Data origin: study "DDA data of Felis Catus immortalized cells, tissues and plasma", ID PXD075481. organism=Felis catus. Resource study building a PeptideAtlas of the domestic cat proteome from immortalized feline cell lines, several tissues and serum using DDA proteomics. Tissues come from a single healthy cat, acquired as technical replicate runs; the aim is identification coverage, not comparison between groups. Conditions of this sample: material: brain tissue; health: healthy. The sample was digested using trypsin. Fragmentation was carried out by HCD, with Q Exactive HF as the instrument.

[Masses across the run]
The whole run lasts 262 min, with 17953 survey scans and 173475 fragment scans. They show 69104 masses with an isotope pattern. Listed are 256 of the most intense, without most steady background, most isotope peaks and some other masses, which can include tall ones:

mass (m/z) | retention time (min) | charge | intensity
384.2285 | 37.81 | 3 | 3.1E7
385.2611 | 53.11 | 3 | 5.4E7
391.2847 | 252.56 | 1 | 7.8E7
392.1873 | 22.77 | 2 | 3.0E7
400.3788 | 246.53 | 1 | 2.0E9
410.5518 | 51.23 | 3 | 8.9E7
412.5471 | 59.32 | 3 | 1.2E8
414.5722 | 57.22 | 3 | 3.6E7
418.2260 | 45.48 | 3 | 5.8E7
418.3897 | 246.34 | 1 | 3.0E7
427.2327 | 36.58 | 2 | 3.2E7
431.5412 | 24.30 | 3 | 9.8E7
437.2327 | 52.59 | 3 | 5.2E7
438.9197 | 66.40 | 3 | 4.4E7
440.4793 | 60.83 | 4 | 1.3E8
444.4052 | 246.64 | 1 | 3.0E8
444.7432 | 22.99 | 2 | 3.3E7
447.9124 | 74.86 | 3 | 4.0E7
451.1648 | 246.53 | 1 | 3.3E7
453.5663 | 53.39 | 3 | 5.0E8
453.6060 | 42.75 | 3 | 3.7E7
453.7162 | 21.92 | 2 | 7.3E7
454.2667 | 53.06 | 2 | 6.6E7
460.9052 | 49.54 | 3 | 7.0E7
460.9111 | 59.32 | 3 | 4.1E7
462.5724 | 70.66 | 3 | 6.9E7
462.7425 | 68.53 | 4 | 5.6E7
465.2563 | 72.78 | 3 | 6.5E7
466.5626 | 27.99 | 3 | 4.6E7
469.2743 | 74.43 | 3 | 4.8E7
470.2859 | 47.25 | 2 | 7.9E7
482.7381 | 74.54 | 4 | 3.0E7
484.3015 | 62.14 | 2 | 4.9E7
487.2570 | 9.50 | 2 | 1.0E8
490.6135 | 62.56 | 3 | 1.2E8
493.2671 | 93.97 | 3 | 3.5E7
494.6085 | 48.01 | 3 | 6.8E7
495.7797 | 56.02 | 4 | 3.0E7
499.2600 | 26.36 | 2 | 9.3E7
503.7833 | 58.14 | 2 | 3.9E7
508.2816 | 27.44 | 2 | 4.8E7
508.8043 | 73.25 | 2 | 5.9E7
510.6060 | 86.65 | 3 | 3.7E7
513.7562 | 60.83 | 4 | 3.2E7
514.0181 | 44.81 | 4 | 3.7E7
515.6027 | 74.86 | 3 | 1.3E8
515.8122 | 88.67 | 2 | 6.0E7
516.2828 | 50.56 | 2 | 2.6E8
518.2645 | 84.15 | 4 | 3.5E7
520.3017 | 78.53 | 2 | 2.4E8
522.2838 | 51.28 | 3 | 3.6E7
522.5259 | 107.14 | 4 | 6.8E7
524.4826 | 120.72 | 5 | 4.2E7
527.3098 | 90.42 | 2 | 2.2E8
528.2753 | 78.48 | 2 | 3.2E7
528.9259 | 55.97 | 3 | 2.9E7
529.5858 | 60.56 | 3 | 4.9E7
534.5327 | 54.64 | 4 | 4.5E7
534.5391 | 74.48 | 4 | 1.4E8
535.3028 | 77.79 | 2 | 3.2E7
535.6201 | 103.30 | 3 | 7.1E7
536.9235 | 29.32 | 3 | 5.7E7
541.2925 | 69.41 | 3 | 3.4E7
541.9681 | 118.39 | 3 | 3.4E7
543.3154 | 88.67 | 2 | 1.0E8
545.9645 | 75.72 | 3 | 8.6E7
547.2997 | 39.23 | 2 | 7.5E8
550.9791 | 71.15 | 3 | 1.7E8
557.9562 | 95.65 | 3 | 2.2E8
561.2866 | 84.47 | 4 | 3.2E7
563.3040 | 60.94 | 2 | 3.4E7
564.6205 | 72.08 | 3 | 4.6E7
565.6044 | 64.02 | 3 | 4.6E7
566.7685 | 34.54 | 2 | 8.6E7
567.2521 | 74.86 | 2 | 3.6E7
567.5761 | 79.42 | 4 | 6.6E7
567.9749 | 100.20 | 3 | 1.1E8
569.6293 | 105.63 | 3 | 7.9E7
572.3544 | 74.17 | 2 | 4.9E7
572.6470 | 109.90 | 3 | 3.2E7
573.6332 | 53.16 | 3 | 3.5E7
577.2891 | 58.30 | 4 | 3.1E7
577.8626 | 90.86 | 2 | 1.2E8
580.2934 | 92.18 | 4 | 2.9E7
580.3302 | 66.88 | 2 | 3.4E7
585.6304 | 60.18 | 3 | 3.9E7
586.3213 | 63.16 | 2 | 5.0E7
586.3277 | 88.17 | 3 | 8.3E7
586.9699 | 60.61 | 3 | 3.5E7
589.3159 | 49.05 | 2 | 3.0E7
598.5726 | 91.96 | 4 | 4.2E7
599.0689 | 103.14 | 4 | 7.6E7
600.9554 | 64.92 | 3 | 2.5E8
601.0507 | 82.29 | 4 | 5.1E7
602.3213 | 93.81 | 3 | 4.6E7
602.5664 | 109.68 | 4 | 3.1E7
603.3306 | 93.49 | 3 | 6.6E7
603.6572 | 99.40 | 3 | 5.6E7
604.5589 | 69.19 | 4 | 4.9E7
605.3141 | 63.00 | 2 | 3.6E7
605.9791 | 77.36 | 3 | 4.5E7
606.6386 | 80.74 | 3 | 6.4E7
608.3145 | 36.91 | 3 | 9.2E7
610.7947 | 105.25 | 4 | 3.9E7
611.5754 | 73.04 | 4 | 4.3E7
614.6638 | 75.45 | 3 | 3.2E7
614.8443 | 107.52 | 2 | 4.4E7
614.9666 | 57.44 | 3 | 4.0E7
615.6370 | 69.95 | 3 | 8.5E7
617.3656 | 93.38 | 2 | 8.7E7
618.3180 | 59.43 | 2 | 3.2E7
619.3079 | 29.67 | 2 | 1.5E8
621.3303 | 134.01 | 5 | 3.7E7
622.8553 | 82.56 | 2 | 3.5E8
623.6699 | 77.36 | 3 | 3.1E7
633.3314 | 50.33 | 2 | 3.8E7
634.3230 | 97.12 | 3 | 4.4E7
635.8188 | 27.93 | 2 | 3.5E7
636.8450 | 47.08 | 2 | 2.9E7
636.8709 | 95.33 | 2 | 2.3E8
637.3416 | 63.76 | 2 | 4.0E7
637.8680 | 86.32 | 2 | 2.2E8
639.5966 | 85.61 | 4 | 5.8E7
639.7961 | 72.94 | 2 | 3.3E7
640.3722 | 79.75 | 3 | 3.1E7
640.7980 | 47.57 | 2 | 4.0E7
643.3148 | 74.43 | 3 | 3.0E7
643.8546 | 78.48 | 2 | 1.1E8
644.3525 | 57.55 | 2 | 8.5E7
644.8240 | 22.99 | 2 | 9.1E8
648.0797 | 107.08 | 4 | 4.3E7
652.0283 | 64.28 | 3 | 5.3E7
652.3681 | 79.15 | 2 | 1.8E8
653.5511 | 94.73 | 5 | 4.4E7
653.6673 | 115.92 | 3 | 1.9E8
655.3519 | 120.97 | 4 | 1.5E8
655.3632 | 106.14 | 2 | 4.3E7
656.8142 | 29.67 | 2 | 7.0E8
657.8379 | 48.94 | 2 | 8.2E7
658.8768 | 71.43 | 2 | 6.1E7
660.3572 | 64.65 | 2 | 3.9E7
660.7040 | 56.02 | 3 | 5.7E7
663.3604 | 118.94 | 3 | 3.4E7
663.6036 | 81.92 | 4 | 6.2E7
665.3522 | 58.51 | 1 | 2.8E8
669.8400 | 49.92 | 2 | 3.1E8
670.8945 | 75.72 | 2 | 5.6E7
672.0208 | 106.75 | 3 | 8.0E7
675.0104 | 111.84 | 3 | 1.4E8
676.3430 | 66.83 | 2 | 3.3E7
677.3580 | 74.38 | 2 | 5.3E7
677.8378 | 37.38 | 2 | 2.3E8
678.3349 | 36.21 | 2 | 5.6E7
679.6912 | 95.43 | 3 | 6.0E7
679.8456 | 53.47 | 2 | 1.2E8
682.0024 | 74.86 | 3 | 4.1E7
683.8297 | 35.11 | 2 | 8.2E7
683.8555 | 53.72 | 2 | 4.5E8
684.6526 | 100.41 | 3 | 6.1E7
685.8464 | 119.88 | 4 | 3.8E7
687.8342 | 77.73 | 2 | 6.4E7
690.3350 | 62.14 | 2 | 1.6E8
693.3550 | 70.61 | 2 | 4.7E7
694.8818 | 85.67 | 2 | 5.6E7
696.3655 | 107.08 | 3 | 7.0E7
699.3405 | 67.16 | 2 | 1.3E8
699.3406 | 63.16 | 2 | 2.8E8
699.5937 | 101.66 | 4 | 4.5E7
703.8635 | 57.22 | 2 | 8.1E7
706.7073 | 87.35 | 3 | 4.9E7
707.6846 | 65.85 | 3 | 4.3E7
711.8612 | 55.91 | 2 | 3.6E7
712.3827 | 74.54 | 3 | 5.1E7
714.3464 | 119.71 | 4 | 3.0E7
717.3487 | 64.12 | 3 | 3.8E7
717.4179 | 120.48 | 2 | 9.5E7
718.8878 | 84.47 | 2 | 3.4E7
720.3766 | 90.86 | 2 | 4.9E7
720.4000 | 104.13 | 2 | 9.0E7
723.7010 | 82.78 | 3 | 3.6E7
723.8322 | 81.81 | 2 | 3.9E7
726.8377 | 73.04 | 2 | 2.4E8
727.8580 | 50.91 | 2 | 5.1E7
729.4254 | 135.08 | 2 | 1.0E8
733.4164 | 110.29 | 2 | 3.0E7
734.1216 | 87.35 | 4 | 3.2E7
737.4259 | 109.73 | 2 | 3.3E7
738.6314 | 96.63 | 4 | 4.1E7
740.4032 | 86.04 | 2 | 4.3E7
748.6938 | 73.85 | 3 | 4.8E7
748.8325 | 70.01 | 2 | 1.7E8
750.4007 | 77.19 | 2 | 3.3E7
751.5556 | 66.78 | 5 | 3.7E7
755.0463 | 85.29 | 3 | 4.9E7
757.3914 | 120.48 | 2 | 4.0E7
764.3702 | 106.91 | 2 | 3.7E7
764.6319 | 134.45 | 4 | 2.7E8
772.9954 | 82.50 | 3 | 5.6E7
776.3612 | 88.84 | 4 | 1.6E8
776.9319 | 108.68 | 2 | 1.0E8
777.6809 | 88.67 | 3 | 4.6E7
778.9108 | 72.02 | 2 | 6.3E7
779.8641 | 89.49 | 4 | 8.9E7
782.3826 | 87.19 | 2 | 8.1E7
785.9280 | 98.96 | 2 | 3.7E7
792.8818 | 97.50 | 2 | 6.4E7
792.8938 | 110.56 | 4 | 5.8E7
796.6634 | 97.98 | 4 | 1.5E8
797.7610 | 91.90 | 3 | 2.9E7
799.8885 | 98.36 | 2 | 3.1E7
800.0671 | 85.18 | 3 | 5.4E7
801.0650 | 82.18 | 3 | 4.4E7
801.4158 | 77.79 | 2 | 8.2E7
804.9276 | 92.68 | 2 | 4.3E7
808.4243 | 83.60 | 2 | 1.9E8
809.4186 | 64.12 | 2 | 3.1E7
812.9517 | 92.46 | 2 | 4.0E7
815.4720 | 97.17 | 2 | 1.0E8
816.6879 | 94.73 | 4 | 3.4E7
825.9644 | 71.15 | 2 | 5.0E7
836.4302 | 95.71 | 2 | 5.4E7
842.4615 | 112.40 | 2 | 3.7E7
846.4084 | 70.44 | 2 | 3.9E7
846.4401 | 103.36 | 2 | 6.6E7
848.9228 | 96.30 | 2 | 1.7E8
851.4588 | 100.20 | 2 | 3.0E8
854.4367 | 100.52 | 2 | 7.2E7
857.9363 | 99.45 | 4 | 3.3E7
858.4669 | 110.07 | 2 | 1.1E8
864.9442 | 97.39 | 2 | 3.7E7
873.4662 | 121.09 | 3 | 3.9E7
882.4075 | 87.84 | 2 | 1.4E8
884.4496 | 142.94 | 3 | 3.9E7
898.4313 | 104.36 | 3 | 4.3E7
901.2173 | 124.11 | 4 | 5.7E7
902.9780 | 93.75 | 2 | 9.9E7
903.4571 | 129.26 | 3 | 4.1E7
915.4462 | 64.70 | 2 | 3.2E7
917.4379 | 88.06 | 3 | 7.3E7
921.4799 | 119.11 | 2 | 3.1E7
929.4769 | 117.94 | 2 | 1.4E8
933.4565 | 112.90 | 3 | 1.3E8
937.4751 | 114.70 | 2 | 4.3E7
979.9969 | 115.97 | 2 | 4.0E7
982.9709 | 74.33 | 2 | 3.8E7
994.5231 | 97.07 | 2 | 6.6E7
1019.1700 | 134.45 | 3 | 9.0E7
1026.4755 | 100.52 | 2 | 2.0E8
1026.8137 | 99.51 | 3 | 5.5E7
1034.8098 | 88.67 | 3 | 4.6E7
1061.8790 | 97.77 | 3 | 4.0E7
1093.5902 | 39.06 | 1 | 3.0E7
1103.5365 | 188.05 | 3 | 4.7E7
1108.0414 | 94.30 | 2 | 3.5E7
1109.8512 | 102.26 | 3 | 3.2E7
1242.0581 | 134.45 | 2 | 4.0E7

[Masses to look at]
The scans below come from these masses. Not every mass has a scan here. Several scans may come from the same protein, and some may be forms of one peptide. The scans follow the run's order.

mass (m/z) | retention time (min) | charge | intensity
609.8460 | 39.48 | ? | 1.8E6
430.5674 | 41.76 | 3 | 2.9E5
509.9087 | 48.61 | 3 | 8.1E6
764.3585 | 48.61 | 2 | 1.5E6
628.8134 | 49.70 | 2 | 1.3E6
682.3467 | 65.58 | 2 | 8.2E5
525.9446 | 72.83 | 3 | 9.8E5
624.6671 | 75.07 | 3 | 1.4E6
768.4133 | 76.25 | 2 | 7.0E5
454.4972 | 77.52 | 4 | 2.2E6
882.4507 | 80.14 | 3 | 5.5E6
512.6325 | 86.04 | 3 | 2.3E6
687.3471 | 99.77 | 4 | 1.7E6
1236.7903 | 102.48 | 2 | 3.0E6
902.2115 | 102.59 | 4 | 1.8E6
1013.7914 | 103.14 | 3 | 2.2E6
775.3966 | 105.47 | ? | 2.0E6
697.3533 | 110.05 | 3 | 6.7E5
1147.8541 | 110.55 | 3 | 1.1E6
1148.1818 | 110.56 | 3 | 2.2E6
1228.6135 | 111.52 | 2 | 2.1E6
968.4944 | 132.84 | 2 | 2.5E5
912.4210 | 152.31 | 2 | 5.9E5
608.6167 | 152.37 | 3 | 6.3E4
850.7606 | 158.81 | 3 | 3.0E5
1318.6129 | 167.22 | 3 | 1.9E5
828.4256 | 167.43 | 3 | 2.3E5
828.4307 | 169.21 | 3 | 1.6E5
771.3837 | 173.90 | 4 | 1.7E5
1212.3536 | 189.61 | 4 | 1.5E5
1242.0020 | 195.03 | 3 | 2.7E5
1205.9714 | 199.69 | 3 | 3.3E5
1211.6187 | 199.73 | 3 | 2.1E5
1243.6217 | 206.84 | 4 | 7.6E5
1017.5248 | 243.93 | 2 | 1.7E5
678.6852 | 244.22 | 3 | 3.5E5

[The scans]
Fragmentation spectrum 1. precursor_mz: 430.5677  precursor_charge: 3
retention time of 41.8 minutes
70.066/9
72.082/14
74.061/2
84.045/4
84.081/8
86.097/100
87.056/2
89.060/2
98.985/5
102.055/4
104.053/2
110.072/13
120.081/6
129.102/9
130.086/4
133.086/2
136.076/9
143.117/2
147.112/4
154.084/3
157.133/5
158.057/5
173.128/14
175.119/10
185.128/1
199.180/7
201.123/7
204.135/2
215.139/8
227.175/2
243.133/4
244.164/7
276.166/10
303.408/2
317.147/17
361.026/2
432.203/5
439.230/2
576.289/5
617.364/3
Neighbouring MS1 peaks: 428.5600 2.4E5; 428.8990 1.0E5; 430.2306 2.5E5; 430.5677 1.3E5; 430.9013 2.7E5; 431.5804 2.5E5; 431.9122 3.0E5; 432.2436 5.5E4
Best candidate: LSIIATDHTYR
Estimated confidence: about even
Ion assignments:
  74.061 immonium T
  86.097 immonium L/I
  110.072 immonium H
  136.076 immonium Y
  157.133 internal IA-CO
  173.128 a2+
  175.119 y1+
  185.128 internal IA
  199.180 internal II-CO
  201.123 b2+
  227.175 internal II
  432.203 y7++
  439.230 y3+
  576.289 y4+

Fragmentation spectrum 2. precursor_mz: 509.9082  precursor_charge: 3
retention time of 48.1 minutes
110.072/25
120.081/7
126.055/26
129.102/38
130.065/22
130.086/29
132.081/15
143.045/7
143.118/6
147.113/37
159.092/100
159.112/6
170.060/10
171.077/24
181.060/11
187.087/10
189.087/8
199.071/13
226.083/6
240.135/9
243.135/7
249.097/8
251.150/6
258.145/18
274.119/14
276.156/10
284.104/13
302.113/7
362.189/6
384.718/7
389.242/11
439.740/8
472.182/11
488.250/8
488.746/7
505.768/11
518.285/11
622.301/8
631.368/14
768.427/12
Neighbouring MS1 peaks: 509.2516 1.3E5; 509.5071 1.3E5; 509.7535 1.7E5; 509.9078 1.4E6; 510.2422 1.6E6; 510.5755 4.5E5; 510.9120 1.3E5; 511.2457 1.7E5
Best candidate: ESDWNQHLELEK
Estimated confidence: almost certain
Ion assignments:
  110.072 immonium H
  129.102 y1-H2O+
  130.086 y1-NH3+
  147.113 y1+
  159.092 immonium W
  189.087 a2+
  199.071 b2-H2O+
  243.135 internal LE
  251.150 internal HL
  258.145 y2-H2O+
  274.119 internal DW-CO
  276.156 y2+
  302.113 internal DW
  384.718 y6++
  389.242 y3+
  439.740 y7-H2O++
  505.768 y8++
  518.285 y4+
  631.368 y5+
  768.427 y6+

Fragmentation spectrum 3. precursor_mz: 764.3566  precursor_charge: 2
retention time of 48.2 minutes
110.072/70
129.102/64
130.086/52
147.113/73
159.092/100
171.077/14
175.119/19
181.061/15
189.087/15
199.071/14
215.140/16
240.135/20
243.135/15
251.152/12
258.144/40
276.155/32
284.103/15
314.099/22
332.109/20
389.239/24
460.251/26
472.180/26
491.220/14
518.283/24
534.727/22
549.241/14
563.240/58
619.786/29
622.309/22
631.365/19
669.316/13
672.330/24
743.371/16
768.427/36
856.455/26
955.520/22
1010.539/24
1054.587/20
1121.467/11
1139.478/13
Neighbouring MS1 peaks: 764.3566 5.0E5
Same neutral mass as scan 2, at another charge and at about the same time. Recurring here: scan 2's y1+, y2+, y3+, y4+, y5+ and y6+.
Best candidate: ESDWNQHLELEK
Estimated confidence: almost certain
Ion assignments:
  110.072 immonium H
  129.102 y1-H2O+
  130.086 y1-NH3+
  147.113 y1+
  159.092 immonium W
  189.087 a2+
  199.071 b2-H2O+
  215.140 internal LE-CO
  243.135 internal LE
  251.152 internal HL
  258.144 y2-H2O+
  276.155 y2+
  314.099 b3-H2O+
  332.109 b3+
  389.239 y3+
  518.283 y4+
  631.365 y5+
  768.427 y6+
  1121.467 b9-H2O+
  1139.478 b9+

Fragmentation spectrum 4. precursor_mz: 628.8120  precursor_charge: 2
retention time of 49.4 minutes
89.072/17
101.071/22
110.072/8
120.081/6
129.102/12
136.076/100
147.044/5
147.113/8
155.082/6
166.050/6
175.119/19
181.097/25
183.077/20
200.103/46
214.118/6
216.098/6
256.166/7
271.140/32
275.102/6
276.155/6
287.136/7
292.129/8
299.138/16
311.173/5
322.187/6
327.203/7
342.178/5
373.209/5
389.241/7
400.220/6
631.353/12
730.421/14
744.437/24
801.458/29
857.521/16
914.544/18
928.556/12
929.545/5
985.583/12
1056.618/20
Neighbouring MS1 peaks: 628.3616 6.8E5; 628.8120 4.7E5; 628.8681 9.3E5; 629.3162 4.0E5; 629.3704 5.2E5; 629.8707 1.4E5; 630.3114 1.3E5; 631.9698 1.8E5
Best candidate: YQESFNVIEK
Estimated confidence: highly likely
Ion assignments:
  101.071 immonium Q
  120.081 immonium F
  129.102 y1-H2O+
  136.076 immonium Y
  147.113 y1+
  275.102 b2-NH3+
  276.155 y2+
  292.129 b2+
  327.203 internal NVI
  389.241 y3+
Looks chimeric with: LSQALGNVTVVR/2 at m/z 628.87, with y1+ 175.119, b4+ 400.220, y7+ 744.437, y8+ 857.521, y9+ 928.556, y10+ 1056.618

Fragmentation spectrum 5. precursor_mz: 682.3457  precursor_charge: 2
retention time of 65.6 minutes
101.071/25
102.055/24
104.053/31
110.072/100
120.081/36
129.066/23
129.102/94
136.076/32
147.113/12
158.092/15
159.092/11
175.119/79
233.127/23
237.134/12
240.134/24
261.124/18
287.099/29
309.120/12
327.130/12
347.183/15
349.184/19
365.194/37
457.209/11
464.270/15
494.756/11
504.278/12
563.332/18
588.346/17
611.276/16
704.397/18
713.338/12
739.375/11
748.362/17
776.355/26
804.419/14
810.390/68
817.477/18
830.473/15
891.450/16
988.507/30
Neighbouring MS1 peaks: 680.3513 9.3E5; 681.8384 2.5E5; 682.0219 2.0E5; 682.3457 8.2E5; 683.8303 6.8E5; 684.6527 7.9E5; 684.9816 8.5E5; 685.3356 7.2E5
Best candidate: DGNMQLTVLTDR at M+1
Estimated confidence: more likely than not
Ion assignments:
  101.071 immonium Q
  104.053 immonium M
  158.092 y1-NH3+
  175.119 y1+
  287.099 b3+
  464.270 y8-H2O++
  504.278 y4+
  704.397 y6+
  817.477 y7+

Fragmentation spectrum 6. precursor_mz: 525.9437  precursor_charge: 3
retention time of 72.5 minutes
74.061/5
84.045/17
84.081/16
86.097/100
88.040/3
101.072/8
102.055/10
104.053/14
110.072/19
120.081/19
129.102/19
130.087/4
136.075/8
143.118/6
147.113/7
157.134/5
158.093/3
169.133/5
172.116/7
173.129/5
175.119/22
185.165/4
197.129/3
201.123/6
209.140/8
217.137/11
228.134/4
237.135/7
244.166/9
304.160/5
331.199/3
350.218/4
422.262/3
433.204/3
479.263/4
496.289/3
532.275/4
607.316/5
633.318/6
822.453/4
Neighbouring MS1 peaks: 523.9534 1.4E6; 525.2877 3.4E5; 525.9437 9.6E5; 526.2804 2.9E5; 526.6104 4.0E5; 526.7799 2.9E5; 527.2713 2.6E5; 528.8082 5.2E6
Best candidate: HVIEQLSSGFFSPK
Estimated confidence: almost certain
Ion assignments:
  74.061 y1++
  84.045 immonium E-H2O
  84.081 immonium K-NH3
  86.097 immonium L/I
  101.072 immonium Q
  102.055 immonium E
  110.072 immonium H
  120.081 immonium F
  129.102 y1-H2O+
  130.087 y1-NH3+
  147.113 y1+
  173.129 internal LS-CO
  201.123 internal LS
  209.140 a2+
  237.135 b2+
  244.166 y2+
  304.160 b5++
  331.199 y3+
  350.218 b3+
  479.263 b4+
  607.316 b5+

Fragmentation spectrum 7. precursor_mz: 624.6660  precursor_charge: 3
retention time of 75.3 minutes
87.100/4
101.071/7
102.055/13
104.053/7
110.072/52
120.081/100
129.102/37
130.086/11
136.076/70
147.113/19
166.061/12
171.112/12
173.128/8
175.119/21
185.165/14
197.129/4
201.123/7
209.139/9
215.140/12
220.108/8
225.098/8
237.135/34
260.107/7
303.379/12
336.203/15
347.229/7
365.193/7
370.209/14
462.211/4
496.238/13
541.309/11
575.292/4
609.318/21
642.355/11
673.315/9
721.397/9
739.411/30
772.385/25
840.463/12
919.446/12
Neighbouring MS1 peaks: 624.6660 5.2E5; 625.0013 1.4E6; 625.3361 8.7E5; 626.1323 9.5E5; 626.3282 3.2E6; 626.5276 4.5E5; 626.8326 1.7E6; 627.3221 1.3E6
Best candidate: VHVC[+57.0215]LYFITPTGHSLK
Estimated confidence: almost certain
Ion assignments:
  110.072 immonium H
  120.081 immonium F
  129.102 y1-H2O+
  130.086 y1-NH3+
  136.076 immonium Y
  147.113 y1+
  173.128 internal SL-CO
  197.129 internal IT-H2O
  201.123 internal SL
  209.139 a2+
  215.140 internal IT
  225.098 internal HS
  237.135 b2+
  260.107 internal VC[+57.0215]
  336.203 b3+
  347.229 y3+
  370.209 y7++
  496.238 b4+
  541.309 y5+
  609.318 b5+
  642.355 y6+
  721.397 y7-H2O+
  739.411 y7+
  772.385 b6+
  840.463 y8+
  919.446 b7+

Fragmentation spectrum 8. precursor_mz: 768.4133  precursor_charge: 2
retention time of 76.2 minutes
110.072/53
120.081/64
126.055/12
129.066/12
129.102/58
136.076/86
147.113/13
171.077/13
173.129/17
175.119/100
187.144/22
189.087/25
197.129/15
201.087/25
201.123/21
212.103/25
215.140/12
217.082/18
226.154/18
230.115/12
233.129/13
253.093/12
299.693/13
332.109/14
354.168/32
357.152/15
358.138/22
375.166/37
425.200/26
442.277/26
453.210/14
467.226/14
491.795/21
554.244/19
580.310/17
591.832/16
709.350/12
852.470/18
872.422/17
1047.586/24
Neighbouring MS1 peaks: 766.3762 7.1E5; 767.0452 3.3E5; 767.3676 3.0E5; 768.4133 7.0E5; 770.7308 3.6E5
Best candidate: [-17.0265]-QLEAELAAERPGLR
Estimated confidence: highly likely
Ion assignments:
  175.119 y1+
  197.129 a2+
  354.168 b3+
  425.200 b4+
  442.277 y4+
  491.795 y9++
  554.244 b5+
  591.832 y11++
  852.470 y8-NH3+

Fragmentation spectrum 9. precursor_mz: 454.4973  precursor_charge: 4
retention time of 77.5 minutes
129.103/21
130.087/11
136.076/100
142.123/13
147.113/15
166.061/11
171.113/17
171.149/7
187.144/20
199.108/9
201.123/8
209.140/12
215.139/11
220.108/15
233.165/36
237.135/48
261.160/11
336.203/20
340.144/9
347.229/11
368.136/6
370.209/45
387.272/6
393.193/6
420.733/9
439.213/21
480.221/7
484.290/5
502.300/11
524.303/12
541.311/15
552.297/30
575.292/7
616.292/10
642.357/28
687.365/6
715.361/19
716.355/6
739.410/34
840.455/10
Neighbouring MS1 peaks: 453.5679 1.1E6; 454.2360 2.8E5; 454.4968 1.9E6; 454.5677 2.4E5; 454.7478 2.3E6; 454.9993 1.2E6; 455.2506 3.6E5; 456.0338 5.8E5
Against scan 7, the neutral mass is about 57.02 Da lighter. The peaks in common include that scan's b3+, y1+, y3+, y5+, y6+, y7+, y7++ and y8+. Shifted by that mass: scan 7's b4+ to 439.213, b5+ to 552.297, b6+ to 715.361.
Best candidate: VHVCLYFITPTGHSLK
Estimated confidence: almost certain
Ion assignments:
  129.103 y1-H2O+
  130.087 y1-NH3+
  136.076 immonium Y
  147.113 y1+
  171.113 internal TP-CO
  187.144 internal IT-CO
  199.108 internal TP
  201.123 internal SL
  209.140 a2+
  215.139 internal IT
  220.108 b4++
  233.165 internal FI-CO
  237.135 b2+
  261.160 internal FI
  336.203 b3+
  340.144 internal HVC
  347.229 y3+
  370.209 y7++
  420.733 y8++
  439.213 b4+
  480.221 internal PTGHS
  484.290 y4+
  524.303 a5+
  541.311 y5+
  552.297 b5+
  642.357 y6+
  687.365 a6+
  715.361 b6+
  739.410 y7+
  840.455 y8+

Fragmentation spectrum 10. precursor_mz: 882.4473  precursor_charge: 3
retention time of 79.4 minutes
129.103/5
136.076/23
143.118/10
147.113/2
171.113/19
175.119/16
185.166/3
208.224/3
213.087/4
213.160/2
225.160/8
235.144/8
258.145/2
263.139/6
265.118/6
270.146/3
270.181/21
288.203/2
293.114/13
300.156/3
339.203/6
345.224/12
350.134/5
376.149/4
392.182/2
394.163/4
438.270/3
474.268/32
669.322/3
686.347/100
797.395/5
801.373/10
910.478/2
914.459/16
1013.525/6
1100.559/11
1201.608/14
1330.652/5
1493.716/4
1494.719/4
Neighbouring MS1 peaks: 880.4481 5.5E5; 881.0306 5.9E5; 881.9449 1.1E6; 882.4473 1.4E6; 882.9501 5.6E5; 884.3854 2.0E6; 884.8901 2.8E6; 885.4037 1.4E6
Best candidate: LGISNQTHVVVYDGDHLGSFYAPR
Estimated confidence: about even
Ion assignments:
  136.076 immonium Y
  143.118 a2+
  171.113 b2+
  175.119 y1+
  797.395 y7+
  910.478 y8+

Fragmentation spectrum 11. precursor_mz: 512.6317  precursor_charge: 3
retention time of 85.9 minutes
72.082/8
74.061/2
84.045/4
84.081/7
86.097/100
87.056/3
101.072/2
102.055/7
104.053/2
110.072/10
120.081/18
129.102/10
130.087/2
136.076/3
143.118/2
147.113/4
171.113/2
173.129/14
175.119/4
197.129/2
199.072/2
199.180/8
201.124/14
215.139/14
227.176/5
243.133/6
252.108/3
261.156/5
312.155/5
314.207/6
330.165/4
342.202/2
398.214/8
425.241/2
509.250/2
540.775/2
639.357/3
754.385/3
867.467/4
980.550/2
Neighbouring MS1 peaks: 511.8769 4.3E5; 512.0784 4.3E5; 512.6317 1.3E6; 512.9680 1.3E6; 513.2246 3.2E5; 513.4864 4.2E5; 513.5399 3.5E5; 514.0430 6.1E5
Best candidate: LESLLLLDLQHNK
Estimated confidence: almost certain
Ion assignments:
  74.061 y1++
  84.045 immonium E-H2O
  84.081 immonium K-NH3
  86.097 immonium L/I
  87.056 immonium N
  101.072 immonium Q
  102.055 immonium E
  110.072 immonium H
  129.102 y1-H2O+
  130.087 y1-NH3+
  147.113 y1+
  173.129 internal SL-CO
  199.180 internal LL-CO
  201.124 internal SL
  215.139 a2+
  227.176 internal LL
  243.133 b2+
  252.108 internal HN
  261.156 y2+
  312.155 b3-H2O+
  314.207 internal SLL
  330.165 b3+
  342.202 internal LLD
  398.214 y3+
  425.241 b4-H2O+
  509.250 y4-NH3+
  639.357 y5+
  754.385 y6+
  867.467 y7+
  980.550 y8+

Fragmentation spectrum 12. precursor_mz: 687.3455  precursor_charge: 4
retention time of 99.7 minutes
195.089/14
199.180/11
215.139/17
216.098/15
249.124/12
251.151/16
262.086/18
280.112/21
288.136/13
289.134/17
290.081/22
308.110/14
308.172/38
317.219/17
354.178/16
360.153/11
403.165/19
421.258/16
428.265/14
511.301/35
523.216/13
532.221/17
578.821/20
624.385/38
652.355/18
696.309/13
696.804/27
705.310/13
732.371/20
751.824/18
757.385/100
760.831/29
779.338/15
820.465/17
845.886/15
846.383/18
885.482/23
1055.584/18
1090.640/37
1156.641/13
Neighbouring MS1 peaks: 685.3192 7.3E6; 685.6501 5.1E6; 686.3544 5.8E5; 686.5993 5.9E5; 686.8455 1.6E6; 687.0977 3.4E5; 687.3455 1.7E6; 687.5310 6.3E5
Best candidate: GSNTC[+57.0215]ELIFEDC[+57.0215]KVPAANILGHLGK at M+3
Estimated confidence: about even
Ion assignments:
  317.219 y3+
  360.153 b4+
  511.301 y5+
  624.385 y6+
  1090.640 y11+

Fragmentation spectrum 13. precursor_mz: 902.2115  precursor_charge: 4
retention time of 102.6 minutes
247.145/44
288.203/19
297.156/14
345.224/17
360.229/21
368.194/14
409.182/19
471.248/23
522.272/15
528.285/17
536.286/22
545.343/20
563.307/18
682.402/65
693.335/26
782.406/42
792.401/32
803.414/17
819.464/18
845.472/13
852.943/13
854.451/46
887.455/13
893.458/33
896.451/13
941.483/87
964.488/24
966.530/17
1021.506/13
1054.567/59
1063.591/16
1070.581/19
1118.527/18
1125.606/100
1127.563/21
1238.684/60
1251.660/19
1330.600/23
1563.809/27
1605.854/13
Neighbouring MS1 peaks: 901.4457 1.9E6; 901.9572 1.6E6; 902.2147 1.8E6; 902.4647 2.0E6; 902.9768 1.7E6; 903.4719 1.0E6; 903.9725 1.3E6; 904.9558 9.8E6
Best candidate: HVGDLGNVTAGKDGVANVSMEDSLIALSGDHSIIGR at M+1
Estimated confidence: almost certain
Ion assignments:
  345.224 y3+
  409.182 b4+
  471.248 y9++
  522.272 b5+
  545.343 y5+
  563.307 y11++
  682.402 y6+
  693.335 b7+
  792.401 b8+
  803.414 b17++
  852.943 b18++
  854.451 y8+
  887.455 b19-H2O++
  893.458 b9+
  896.451 b19++
  941.483 y9+
  964.488 b10+
  1021.506 b11+
  1054.567 y10+
  1118.527 b23-H2O++
  1125.606 y11+
  1238.684 y12+

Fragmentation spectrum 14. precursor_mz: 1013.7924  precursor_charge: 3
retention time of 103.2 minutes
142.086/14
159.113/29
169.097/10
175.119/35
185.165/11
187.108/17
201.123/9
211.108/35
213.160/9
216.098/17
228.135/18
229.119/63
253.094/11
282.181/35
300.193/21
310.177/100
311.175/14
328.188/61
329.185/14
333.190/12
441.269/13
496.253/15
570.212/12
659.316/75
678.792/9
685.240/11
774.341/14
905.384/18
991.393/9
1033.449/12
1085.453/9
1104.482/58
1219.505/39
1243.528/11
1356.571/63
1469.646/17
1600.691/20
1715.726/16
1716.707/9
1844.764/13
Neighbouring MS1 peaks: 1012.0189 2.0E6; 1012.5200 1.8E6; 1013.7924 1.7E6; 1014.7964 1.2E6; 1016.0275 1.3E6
Best candidate: [+42.0106]-VSVINTVDTSHEDMIHDAQMDYYGTR
Estimated confidence: almost certain
Ion assignments:
  142.086 b1+
  159.113 internal SV-CO
  169.097 internal SV-H2O
  175.119 y1+
  185.165 internal VI-CO
  187.108 internal SV
  201.123 a2+
  211.108 b2-H2O+
  213.160 internal VI
  216.098 internal NT
  228.135 internal IN
  229.119 b2+
  253.094 internal HD
  300.193 a3+
  310.177 b3-H2O+
  328.188 b3+
  329.185 internal INT
  333.190 y3+
  441.269 b4+
  496.253 y4+
  659.316 y5+
  678.792 y11++
  774.341 y6+
  905.384 y7+
  1033.449 y8+
  1085.453 y18++
  1104.482 y9+
  1219.505 y10+
  1356.571 y11+
  1469.646 y12+
  1600.691 y13+
  1715.726 y14+
  1844.764 y15+

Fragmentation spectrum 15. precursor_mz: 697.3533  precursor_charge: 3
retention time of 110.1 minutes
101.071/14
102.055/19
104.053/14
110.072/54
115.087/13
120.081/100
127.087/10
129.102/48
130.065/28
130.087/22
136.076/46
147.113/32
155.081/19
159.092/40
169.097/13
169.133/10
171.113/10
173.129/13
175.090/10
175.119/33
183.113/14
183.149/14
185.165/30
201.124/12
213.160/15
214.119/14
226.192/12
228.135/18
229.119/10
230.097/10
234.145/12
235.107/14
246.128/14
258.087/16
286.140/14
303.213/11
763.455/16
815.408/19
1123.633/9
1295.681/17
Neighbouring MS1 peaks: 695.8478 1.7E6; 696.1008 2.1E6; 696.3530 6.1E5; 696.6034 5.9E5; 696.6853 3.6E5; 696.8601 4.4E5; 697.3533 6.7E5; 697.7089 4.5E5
Best candidate: HLELEWTVGPIPVGDGWGK
Estimated confidence: about even
Ion assignments:
  102.055 immonium E
  110.072 immonium H
  129.102 y1-H2O+
  130.087 y1-NH3+
  147.113 y1+
  159.092 immonium W
  815.408 y8+

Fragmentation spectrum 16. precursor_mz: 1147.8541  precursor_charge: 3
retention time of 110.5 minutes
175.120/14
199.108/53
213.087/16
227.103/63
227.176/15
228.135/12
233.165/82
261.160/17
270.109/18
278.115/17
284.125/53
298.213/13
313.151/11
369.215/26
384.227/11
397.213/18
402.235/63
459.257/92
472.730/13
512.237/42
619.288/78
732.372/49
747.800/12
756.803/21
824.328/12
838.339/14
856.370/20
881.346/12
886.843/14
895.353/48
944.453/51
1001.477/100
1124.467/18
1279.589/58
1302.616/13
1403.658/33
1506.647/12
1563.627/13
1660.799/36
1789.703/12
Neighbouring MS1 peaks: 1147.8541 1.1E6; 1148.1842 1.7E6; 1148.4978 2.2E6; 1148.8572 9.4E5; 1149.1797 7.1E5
Best candidate: LFPEGLDQTDMHGDSEYNIMFGPDIC[+57.0215]GPGTK
Estimated confidence: highly likely
Ion assignments:
  199.108 internal PE-CO
  213.087 internal PD
  227.103 internal PE
  228.135 internal NI
  233.165 a2+
  261.160 b2+
  270.109 internal GPD
  278.115 internal YN
  284.125 internal PEG
  313.151 internal GPGT
  384.227 y4-H2O+
  402.235 y4+
  459.257 y5+
  472.730 y9++
  512.237 internal PEGLD
  619.288 y6+
  732.372 y7+
  944.453 y9+
  1279.589 y12+

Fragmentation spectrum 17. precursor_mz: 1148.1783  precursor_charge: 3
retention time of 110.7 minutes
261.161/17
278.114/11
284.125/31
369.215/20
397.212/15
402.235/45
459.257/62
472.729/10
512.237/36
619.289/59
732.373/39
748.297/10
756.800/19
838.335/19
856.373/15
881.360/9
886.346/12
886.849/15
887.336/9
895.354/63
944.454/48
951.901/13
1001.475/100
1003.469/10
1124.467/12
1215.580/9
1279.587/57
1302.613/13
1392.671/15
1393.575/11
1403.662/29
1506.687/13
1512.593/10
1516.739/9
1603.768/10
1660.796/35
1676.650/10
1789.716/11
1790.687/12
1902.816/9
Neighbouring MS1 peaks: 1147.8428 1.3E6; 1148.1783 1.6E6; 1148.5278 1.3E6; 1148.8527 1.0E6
Best candidate: LFPEGLDQTDMHGDSEYNIMFGPDIC[+57.0215]GPGTK at M+1
Estimated confidence: about even
Close rivals: LFPEGLDQTDMHGDSEYN[+0.9840]IMFGPDIC[+57.0215]GPGTK (less likely); LFPEGLDQ[+0.9840]TDMHGDSEYNIMFGPDIC[+57.0215]GPGTK (less likely)
Either deamidation, or the instrument picked a heavier isotope.
Ion assignments for the first candidate:
  261.161 b2+
  278.114 internal YN
  284.125 internal PEG
  397.212 internal PEGL
  402.235 y4+
  459.257 y5+
  472.729 y9++
  512.237 internal PEGLD
  619.289 y6+
  732.373 y7+
  944.454 y9+
  1279.587 y12+
  1392.671 y13+

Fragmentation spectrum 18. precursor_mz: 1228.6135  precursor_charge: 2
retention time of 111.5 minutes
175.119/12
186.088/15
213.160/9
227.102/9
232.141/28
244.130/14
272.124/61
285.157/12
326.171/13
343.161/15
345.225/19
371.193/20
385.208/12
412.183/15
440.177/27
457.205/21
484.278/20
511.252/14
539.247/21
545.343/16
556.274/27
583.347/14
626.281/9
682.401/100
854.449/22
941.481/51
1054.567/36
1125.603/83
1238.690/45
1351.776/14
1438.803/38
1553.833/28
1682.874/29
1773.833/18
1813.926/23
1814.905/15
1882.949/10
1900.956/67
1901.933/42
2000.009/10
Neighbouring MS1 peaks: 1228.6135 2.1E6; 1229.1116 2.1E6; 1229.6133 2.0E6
Best candidate: DGVANVSMEDSLIALSGDHSIIGR
Estimated confidence: almost certain
Ion assignments:
  175.119 y1+
  186.088 internal AN
  232.141 y2+
  244.130 a3+
  272.124 b3+
  285.157 internal VAN
  343.161 b4+
  345.225 y3+
  440.177 b5-NH3+
  457.205 b5+
  539.247 b6-NH3+
  545.343 y5+
  556.274 b6+
  626.281 b7-NH3+
  682.401 y6+
  854.449 y8+
  941.481 y9+
  1054.567 y10+
  1125.603 y11+
  1238.690 y12+
  1351.776 y13+
  1438.803 y14+
  1553.833 y15+
  1682.874 y16+
  1813.926 y17+
  1882.949 y18-H2O+
  1900.956 y18+
  2000.009 y19+

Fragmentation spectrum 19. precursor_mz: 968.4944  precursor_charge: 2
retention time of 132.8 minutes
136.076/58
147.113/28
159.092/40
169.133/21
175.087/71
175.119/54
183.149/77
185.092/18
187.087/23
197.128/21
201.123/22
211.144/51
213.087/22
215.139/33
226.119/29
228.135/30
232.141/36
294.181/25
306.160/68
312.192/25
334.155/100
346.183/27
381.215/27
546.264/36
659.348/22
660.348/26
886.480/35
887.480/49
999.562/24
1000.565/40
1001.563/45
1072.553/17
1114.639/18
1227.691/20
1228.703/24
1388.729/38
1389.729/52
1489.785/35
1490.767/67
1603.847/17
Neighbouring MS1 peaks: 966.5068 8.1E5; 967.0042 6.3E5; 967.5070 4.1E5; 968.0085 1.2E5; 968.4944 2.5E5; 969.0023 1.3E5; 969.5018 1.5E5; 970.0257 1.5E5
Best candidate: FWITNGPDADILLVYAK
Estimated confidence: highly likely
Ion assignments:
  136.076 immonium Y
  147.113 y1+
  159.092 immonium W
  201.123 y2-NH3+
  306.160 a2+
  334.155 b2+
  381.215 y3+
  1388.729 y13+
  1389.729 y13+ iso1
  1489.785 y14+

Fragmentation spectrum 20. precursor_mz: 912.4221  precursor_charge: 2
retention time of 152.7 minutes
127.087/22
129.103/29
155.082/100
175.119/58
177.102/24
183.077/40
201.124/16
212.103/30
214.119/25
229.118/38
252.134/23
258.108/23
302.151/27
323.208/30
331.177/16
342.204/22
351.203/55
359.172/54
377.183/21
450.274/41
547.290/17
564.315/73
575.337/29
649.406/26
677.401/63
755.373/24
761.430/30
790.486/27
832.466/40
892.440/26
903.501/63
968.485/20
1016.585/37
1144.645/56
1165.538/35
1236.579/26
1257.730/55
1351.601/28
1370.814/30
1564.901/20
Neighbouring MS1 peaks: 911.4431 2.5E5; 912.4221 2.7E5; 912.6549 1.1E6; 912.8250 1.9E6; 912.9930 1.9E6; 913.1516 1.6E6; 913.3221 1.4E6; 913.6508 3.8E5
Best candidate: LDLMDAGTDAMDVLMGR
Estimated confidence: almost certain
Ion assignments:
  175.119 y1+
  201.124 a2+
  229.118 b2+
  342.204 b3+
  575.337 y5+
  892.440 y8+
  1165.538 y11+
  1236.579 y12+
  1351.601 y13+

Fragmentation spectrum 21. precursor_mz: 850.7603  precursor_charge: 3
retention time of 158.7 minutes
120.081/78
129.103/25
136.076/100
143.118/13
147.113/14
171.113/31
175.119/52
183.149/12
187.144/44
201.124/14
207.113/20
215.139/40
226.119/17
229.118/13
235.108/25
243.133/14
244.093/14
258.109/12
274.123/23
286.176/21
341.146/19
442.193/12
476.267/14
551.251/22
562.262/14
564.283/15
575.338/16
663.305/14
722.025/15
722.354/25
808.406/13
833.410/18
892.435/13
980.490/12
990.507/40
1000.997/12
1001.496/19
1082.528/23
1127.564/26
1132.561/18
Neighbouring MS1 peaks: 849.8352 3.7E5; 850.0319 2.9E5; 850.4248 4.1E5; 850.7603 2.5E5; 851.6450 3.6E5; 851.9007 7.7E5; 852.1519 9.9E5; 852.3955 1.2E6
Relative to scan 20, the neutral mass is about 726.43 Da heavier. The peaks in common include that scan's y1+, y5+ and y8+.
Best candidate: TLAVITKLDLMDAGTDAMDVLMGR
Estimated confidence: highly likely
Ion assignments:
  175.119 y1+
  187.144 a2+
  215.139 b2+
  244.093 internal DAG
  286.176 b3+
  476.267 y4+
  575.338 y5+
  892.435 y8+

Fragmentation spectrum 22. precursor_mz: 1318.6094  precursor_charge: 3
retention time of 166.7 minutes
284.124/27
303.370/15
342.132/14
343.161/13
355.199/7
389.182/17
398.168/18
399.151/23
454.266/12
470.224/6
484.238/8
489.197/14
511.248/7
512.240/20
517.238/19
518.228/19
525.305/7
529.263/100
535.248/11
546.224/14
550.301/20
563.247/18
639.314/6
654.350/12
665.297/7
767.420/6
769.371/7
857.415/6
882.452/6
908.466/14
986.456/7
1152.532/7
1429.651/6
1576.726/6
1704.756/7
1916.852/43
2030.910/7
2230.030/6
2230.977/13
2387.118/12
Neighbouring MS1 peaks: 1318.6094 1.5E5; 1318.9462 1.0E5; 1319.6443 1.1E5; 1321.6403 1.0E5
Best candidate: GYDNLFAMEIDPSLGVAELPDEFFEEDNMLSMGKK at M+2
Estimated confidence: about even
Ion assignments:
  343.161 internal DNL
  355.199 internal PSLG
  389.182 internal LSMG
  454.266 internal PSLGV
  489.197 internal MEID
  525.305 internal PSLGVA
  535.248 a5+
  546.224 b5-NH3+
  550.301 y5+
  563.247 b5+
  908.466 y8+
  1152.532 y10+
  1704.756 y14+
  1916.852 y16+
  2230.030 y19+

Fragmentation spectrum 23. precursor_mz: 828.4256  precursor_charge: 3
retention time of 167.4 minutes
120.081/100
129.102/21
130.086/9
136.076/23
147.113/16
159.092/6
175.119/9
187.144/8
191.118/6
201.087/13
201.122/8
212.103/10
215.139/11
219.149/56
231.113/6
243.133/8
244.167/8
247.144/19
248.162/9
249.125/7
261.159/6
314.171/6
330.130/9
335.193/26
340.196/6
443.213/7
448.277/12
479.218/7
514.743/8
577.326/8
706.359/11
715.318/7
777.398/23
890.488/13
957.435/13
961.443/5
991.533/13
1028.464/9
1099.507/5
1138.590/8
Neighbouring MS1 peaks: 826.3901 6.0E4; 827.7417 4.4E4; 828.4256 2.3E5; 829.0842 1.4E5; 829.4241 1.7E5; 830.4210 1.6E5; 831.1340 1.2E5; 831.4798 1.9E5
Best candidate: VFPNKEDMLEAAFTLAEEISTK
Estimated confidence: almost certain
Ion assignments:
  120.081 immonium F
  129.102 y1-H2O+
  130.086 y1-NH3+
  147.113 y1+
  159.092 y3-H2O++
  187.144 internal TL-CO
  201.087 internal EA
  201.122 internal IS
  212.103 internal PN
  215.139 internal TL
  219.149 a2+
  231.113 internal FT-H2O
  243.133 internal LE
  247.144 b2+
  248.162 y2+
  249.125 internal FT
  314.171 internal LEA
  330.130 internal AEE
  335.193 y3+
  340.196 internal PNK
  443.213 internal LAEE
  448.277 y4+
  577.326 y5+
  706.359 y6+
  777.398 y7+
  890.488 y8+
  961.443 b8+
  991.533 y9+
  1138.590 y10+

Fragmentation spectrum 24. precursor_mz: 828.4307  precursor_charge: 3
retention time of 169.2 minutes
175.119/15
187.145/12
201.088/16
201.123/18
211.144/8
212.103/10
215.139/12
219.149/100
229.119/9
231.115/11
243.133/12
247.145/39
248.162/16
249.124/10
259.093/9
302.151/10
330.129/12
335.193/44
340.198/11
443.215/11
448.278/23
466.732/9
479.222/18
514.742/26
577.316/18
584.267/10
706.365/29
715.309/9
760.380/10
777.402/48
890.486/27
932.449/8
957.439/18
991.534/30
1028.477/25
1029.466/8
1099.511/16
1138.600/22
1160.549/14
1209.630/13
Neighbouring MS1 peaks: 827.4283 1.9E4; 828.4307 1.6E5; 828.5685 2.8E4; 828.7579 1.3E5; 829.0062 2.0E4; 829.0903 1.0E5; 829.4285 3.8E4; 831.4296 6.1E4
The same precursor as scan 23, but 2 min later. The peaks in common include scan 23's y3+, y4+, y5+, y6+, y7+, y8+, y9+ and y10+.
Best candidate: VFPNKEDMLEAAFTLAEEISTK
Estimated confidence: almost certain
Ion assignments:
  187.145 internal TL-CO
  201.088 internal EA
  201.123 internal IS
  212.103 internal PN
  215.139 internal TL
  219.149 a2+
  231.115 internal FT-H2O
  243.133 internal LE
  247.145 b2+
  248.162 y2+
  249.124 internal FT
  259.093 internal EE
  330.129 internal AEE
  335.193 y3+
  340.198 internal PNK
  443.215 internal LAEE
  448.278 y4+
  577.316 y5+
  584.267 internal PNKED
  706.365 y6+
  715.309 internal PNKEDM
  760.380 y7-NH3+
  777.402 y7+
  890.486 y8+
  991.534 y9+
  1138.600 y10+
  1209.630 y11+

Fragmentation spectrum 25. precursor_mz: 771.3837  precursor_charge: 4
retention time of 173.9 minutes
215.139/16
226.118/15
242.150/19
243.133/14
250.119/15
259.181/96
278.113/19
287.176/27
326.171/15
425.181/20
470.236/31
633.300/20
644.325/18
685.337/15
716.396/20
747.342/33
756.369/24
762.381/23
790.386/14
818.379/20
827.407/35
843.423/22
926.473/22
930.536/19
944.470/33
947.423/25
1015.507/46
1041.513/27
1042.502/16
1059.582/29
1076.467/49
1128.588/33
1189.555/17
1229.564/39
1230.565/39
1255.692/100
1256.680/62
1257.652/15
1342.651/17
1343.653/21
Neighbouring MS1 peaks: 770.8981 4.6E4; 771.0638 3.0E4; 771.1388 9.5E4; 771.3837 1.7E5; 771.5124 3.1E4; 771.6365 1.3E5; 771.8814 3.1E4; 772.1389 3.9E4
Best candidate: RSPEYNAEELVNYFLQLATAQGQHFR at M+1
Estimated confidence: about even
Close rivals: RSPEYNAEELVN[+0.9840]YFLQLATAQGQHFR (less likely); RSPEYNAEELVNYFLQ[+0.9840]LATAQGQHFR (less likely)
Either deamidation, or the instrument picked a heavier isotope.
Ion assignments for the first candidate:
  425.181 internal NYF
  470.236 b4+
  633.300 b5+
  644.325 y5+
  747.342 b6+
  790.386 a7+
  818.379 b7+
  843.423 y7+
  944.470 y8+
  947.423 b8+
  1015.507 y9+
  1076.467 b9+
  1128.588 y10+
  1189.555 b10+

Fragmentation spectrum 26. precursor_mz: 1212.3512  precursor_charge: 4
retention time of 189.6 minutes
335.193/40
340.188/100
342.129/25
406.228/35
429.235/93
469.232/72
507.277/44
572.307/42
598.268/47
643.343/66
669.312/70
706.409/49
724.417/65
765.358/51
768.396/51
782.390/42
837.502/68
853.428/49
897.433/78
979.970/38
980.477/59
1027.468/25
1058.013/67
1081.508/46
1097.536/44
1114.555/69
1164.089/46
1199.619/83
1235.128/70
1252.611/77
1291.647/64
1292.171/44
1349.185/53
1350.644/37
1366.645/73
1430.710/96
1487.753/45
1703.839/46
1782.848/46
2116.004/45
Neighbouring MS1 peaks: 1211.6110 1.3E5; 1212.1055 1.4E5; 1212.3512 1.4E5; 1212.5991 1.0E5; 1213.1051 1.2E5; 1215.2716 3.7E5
Best candidate: none found

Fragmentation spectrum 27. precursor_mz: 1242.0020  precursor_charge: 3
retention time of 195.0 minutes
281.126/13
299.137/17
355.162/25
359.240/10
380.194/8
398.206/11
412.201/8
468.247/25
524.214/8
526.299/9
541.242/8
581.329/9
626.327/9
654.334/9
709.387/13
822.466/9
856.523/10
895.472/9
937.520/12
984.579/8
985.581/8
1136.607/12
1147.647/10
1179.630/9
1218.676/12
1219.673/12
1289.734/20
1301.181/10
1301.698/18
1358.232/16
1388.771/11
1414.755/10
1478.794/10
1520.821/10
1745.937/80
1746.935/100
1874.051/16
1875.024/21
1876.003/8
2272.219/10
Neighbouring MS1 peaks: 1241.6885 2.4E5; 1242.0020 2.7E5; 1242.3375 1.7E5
Best candidate: WPQELLQLLGSVSPN[+0.9840]SVKPEMVAAYQGVLVELAR at M+1
Estimated confidence: highly likely
Ion assignments:
  355.162 internal PQE
  359.240 y3+
  412.201 b3+
  468.247 internal PQEL
  524.214 b4-NH3+
  541.242 b4+
  581.329 internal PQELL
  654.334 b5+
  709.387 internal PQELLQ
  856.523 y8+
  895.472 b7+
  937.520 y17++
  984.579 y9+
  985.581 y9+ iso1
  1136.607 y21++
  1147.647 y10+
  1218.676 y11+
  1219.673 y11+ iso1
  1289.734 y12+
  1301.698 y25++
  1358.232 y26++
  1388.771 y13+
  1414.755 y27++
  1478.794 y28++
  1745.937 y16+
  1746.935 y16+ iso1
  1874.051 y17+
  2272.219 y21+

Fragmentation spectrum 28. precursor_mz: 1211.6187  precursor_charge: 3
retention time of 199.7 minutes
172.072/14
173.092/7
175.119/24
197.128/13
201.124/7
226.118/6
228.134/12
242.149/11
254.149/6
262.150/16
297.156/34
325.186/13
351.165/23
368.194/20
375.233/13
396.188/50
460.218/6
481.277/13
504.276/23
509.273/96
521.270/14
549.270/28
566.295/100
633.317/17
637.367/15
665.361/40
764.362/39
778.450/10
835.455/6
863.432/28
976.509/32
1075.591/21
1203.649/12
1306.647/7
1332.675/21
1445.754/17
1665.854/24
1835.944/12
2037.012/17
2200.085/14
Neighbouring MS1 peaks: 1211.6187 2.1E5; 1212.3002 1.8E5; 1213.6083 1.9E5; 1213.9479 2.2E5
Best candidate: QLGNLGVLGITAPAQYGGSGLGYLEQVLVMEEISR
Estimated confidence: highly likely
Ion assignments:
  172.072 internal GN
  173.092 internal TA
  175.119 y1+
  201.124 internal IS
  228.134 internal NL
  242.149 b2+
  262.150 y2+
  297.156 internal PAQ
  368.194 internal APAQ
  375.233 y3+
  396.188 b4-NH3+
  460.218 internal PAQY
  504.276 y4+
  509.273 b5-NH3+
  566.295 b6-NH3+
  633.317 y5+
  665.361 b7-NH3+
  764.362 y6+
  778.450 b8-NH3+
  835.455 b9-NH3+
  863.432 y7+
  976.509 y8+
  1075.591 y9+
  1203.649 y10+
  1332.675 y11+
  1445.754 y12+
  1665.854 y14+
  1835.944 y16+
  2037.012 y19+
  2200.085 y20+

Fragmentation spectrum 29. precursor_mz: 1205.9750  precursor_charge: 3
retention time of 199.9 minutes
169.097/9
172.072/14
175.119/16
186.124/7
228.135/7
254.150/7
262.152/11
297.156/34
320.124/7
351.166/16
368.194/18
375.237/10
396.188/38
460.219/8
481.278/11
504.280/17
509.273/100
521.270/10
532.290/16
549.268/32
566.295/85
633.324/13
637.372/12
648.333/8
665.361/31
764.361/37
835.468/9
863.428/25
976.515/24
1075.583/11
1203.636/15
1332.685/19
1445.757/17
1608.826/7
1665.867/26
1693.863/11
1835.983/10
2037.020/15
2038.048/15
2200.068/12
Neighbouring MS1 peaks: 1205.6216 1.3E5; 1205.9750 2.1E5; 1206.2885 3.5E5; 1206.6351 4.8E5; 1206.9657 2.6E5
Against scan 28, the neutral mass is about 16.93 Da lighter. The peaks in common include scan 28's y9+, y10+, y11+, y12+, y14+, y16+, y19+ and y20+.
Best candidate: [-17.0265]-QLGNLGVLGITAPAQYGGSGLGYLEQVLVMEEISR
Estimated confidence: almost certain
Ion assignments:
  169.097 internal AP
  172.072 internal GN
  175.119 y1+
  228.135 internal NL
  254.150 a3+
  262.152 y2+
  297.156 internal PAQ
  368.194 a4+
  375.237 y3+
  396.188 b4+
  460.219 internal PAQY
  481.278 a5+
  504.280 y4+
  509.273 b5+
  549.268 b6-NH3+
  566.295 b6+
  633.324 y5+
  637.372 a7+
  648.333 b7-NH3+
  665.361 b7+
  764.361 y6+
  835.468 b9+
  863.428 y7+
  976.515 y8+
  1075.583 y9+
  1203.636 y10+
  1332.685 y11+
  1445.757 y12+
  1608.826 y13+
  1665.867 y14+
  1693.863 b18+
  1835.983 y16+
  2037.020 y19+
  2200.068 y20+

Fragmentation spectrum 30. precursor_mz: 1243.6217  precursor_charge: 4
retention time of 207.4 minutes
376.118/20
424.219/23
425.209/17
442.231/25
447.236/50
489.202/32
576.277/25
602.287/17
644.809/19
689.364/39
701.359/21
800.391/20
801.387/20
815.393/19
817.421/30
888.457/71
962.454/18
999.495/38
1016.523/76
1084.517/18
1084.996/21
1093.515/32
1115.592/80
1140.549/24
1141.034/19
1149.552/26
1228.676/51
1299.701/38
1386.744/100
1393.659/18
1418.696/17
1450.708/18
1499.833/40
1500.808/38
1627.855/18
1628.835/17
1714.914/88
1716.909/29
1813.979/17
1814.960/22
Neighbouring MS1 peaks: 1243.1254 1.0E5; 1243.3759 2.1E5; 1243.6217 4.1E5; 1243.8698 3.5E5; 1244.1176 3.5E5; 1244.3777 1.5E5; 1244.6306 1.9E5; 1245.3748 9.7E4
Best candidate: unidentified

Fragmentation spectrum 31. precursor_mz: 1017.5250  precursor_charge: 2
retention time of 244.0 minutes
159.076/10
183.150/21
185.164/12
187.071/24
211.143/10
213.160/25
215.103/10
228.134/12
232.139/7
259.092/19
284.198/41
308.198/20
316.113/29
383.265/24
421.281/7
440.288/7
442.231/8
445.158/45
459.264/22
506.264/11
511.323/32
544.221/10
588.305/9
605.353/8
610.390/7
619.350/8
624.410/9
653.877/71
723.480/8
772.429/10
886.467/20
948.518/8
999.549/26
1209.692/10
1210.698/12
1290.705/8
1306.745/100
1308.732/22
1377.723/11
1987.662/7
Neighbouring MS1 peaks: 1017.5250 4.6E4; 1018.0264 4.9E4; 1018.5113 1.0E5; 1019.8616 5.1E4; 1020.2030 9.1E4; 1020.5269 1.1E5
Best candidate: DAEEVISQTIDTIIDMIK
Estimated confidence: almost certain
Ion assignments:
  159.076 a2+
  187.071 b2+
  316.113 b3+
  445.158 b4+
  506.264 y4+
  544.221 b5+
  619.350 y5+
  948.518 y8+
  1290.705 y11+
  1377.723 y12+

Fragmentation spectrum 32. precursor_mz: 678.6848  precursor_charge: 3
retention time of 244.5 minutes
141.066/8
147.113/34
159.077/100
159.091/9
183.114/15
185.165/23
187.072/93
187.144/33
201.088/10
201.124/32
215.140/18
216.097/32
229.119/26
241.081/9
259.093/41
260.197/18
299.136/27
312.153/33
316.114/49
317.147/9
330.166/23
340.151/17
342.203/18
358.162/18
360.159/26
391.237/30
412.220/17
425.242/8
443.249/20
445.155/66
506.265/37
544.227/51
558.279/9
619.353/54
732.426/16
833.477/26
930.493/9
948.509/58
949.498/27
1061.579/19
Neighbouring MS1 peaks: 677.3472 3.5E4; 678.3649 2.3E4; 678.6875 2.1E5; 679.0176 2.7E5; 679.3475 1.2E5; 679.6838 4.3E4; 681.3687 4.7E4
Same neutral mass as scan 31, in a different charge state and at about the same time. The peaks in common include scan 31's b2+, b3+, b4+, b5+, y4+, y5+ and y8+.
Best candidate: DAEEVISQTIDTIIDMIK
Estimated confidence: almost certain
Ion assignments:
  147.113 y1+
  159.077 a2+
  183.114 internal IS-H2O
  187.072 b2+
  187.144 internal TI-CO
  201.088 internal AE
  201.124 internal IS
  215.140 internal TI
  216.097 internal SQ
  229.119 internal EV
  241.081 internal EE-H2O
  259.093 internal EE
  260.197 y2+
  299.136 internal SQT-H2O
  316.114 b3+
  317.147 internal SQT
  330.166 internal TID
  340.151 internal EEV-H2O
  342.203 internal EVI
  358.162 internal EEV
  360.159 internal IDM
  391.237 y3+
  443.249 internal IDTI
  445.155 b4+
  506.265 y4+
  544.227 b5+
  619.353 y5+
  732.426 y6+
  833.477 y7+
  930.493 y8-H2O+
  948.509 y8+

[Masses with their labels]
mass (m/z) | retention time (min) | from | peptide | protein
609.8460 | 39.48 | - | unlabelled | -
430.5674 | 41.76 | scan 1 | LSIIATDHTYR (uncertain) | COL6A1, if the peptide is right
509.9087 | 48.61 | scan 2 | ESDWNQHLELEK | BIN1
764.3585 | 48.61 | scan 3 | ESDWNQHLELEK | BIN1
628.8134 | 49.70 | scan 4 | YQESFNVIEK | ECH1
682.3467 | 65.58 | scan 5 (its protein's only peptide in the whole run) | DGNMQLTVLTDR at M+1 (uncertain) | MAN2B1, if the peptide is right (rests on one peptide)
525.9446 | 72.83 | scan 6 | HVIEQLSSGFFSPK | PYGM
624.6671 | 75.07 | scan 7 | VHVC[+57.0215]LYFITPTGHSLK | SEPTIN8
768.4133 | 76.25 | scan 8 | [-17.0265]-QLEAELAAERPGLR | SPR
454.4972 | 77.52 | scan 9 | VHVCLYFITPTGHSLK | SEPTIN8
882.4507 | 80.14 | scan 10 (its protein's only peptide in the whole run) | LGISNQTHVVVYDGDHLGSFYAPR (uncertain) | TST, if the peptide is right (rests on one peptide)
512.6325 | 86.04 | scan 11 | LESLLLLDLQHNK | PRELP
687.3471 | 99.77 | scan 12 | GSNTC[+57.0215]ELIFEDC[+57.0215]KVPAANILGHLGK at M+3 (uncertain) | IVD, if the peptide is right
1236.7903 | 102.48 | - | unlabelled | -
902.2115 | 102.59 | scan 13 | HVGDLGNVTAGKDGVANVSMEDSLIALSGDHSIIGR at M+1 | Superoxide dismutase [Cu-Zn] (A0ABI7XFM9)
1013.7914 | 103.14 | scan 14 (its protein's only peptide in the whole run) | [+42.0106]-VSVINTVDTSHEDMIHDAQMDYYGTR | SEC13 (rests on one peptide)
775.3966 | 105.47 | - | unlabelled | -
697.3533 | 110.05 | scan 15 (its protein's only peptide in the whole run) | HLELEWTVGPIPVGDGWGK (uncertain) | MAN2B1, if the peptide is right (rests on one peptide)
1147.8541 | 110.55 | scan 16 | LFPEGLDQTDMHGDSEYNIMFGPDIC[+57.0215]GPGTK | CALR
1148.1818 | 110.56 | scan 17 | LFPEGLDQTDMHGDSEYNIMFGPDIC[+57.0215]GPGTK at M+1 (uncertain) | CALR
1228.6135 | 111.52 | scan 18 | DGVANVSMEDSLIALSGDHSIIGR | Superoxide dismutase [Cu-Zn] (A0ABI7XFM9)
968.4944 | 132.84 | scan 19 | FWITNGPDADILLVYAK | IVD
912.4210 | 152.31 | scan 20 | LDLMDAGTDAMDVLMGR | Dynamin-1-like protein (A0ABI7Y544)
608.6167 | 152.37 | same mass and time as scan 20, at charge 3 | LDLMDAGTDAMDVLMGR | Dynamin-1-like protein (A0ABI7Y544)
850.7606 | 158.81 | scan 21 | TLAVITKLDLMDAGTDAMDVLMGR | Dynamin-1-like protein (A0ABI7Y544)
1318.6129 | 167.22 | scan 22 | GYDNLFAMEIDPSLGVAELPDEFFEEDNMLSMGKK at M+2 (uncertain) | GET3, if the peptide is right
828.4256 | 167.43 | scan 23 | VFPNKEDMLEAAFTLAEEISTK | ECH1
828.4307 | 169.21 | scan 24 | VFPNKEDMLEAAFTLAEEISTK | ECH1
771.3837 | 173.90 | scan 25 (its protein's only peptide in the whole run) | RSPEYNAEELVNYFLQLATAQGQHFR at M+1 (uncertain) | MAN2B1 (rests on one peptide)
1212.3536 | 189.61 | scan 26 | unlabelled | -
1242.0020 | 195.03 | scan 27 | WPQELLQLLGSVSPN[+0.9840]SVKPEMVAAYQGVLVELAR at M+1 | NCDN
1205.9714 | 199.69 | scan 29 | [-17.0265]-QLGNLGVLGITAPAQYGGSGLGYLEQVLVMEEISR | IVD
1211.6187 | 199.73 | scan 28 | QLGNLGVLGITAPAQYGGSGLGYLEQVLVMEEISR | IVD
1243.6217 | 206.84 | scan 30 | unlabelled | -
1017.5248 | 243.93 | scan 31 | DAEEVISQTIDTIIDMIK | COL6A1
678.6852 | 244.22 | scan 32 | DAEEVISQTIDTIIDMIK | COL6A1

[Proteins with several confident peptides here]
- Scans 4, 23 and 24: 2 peptides of Enoyl-CoA hydratase 1 (ECH1, A0ABI8AAK7). These scans cover residues 141-150 and 238-259 of its 320 residues.
- Scans 13 and 18: 2 peptides of Superoxide dismutase [Cu-Zn] (A0ABI7XFM9). These scans cover residues 95-130 of its 168 residues.
- Scans 19, 28 and 29: 2 peptides of Isovaleryl-CoA dehydrogenase, mitochondrial (IVD, A0ABI7Y7Z3). These scans cover residues 89-123 and 200-216 of its 429 residues. Scan 12 may belong here too.
- Scans 20 and 21: 2 peptides of Dynamin-1-like protein (A0ABI7Y544). These scans cover residues 262-285 of its 788 residues.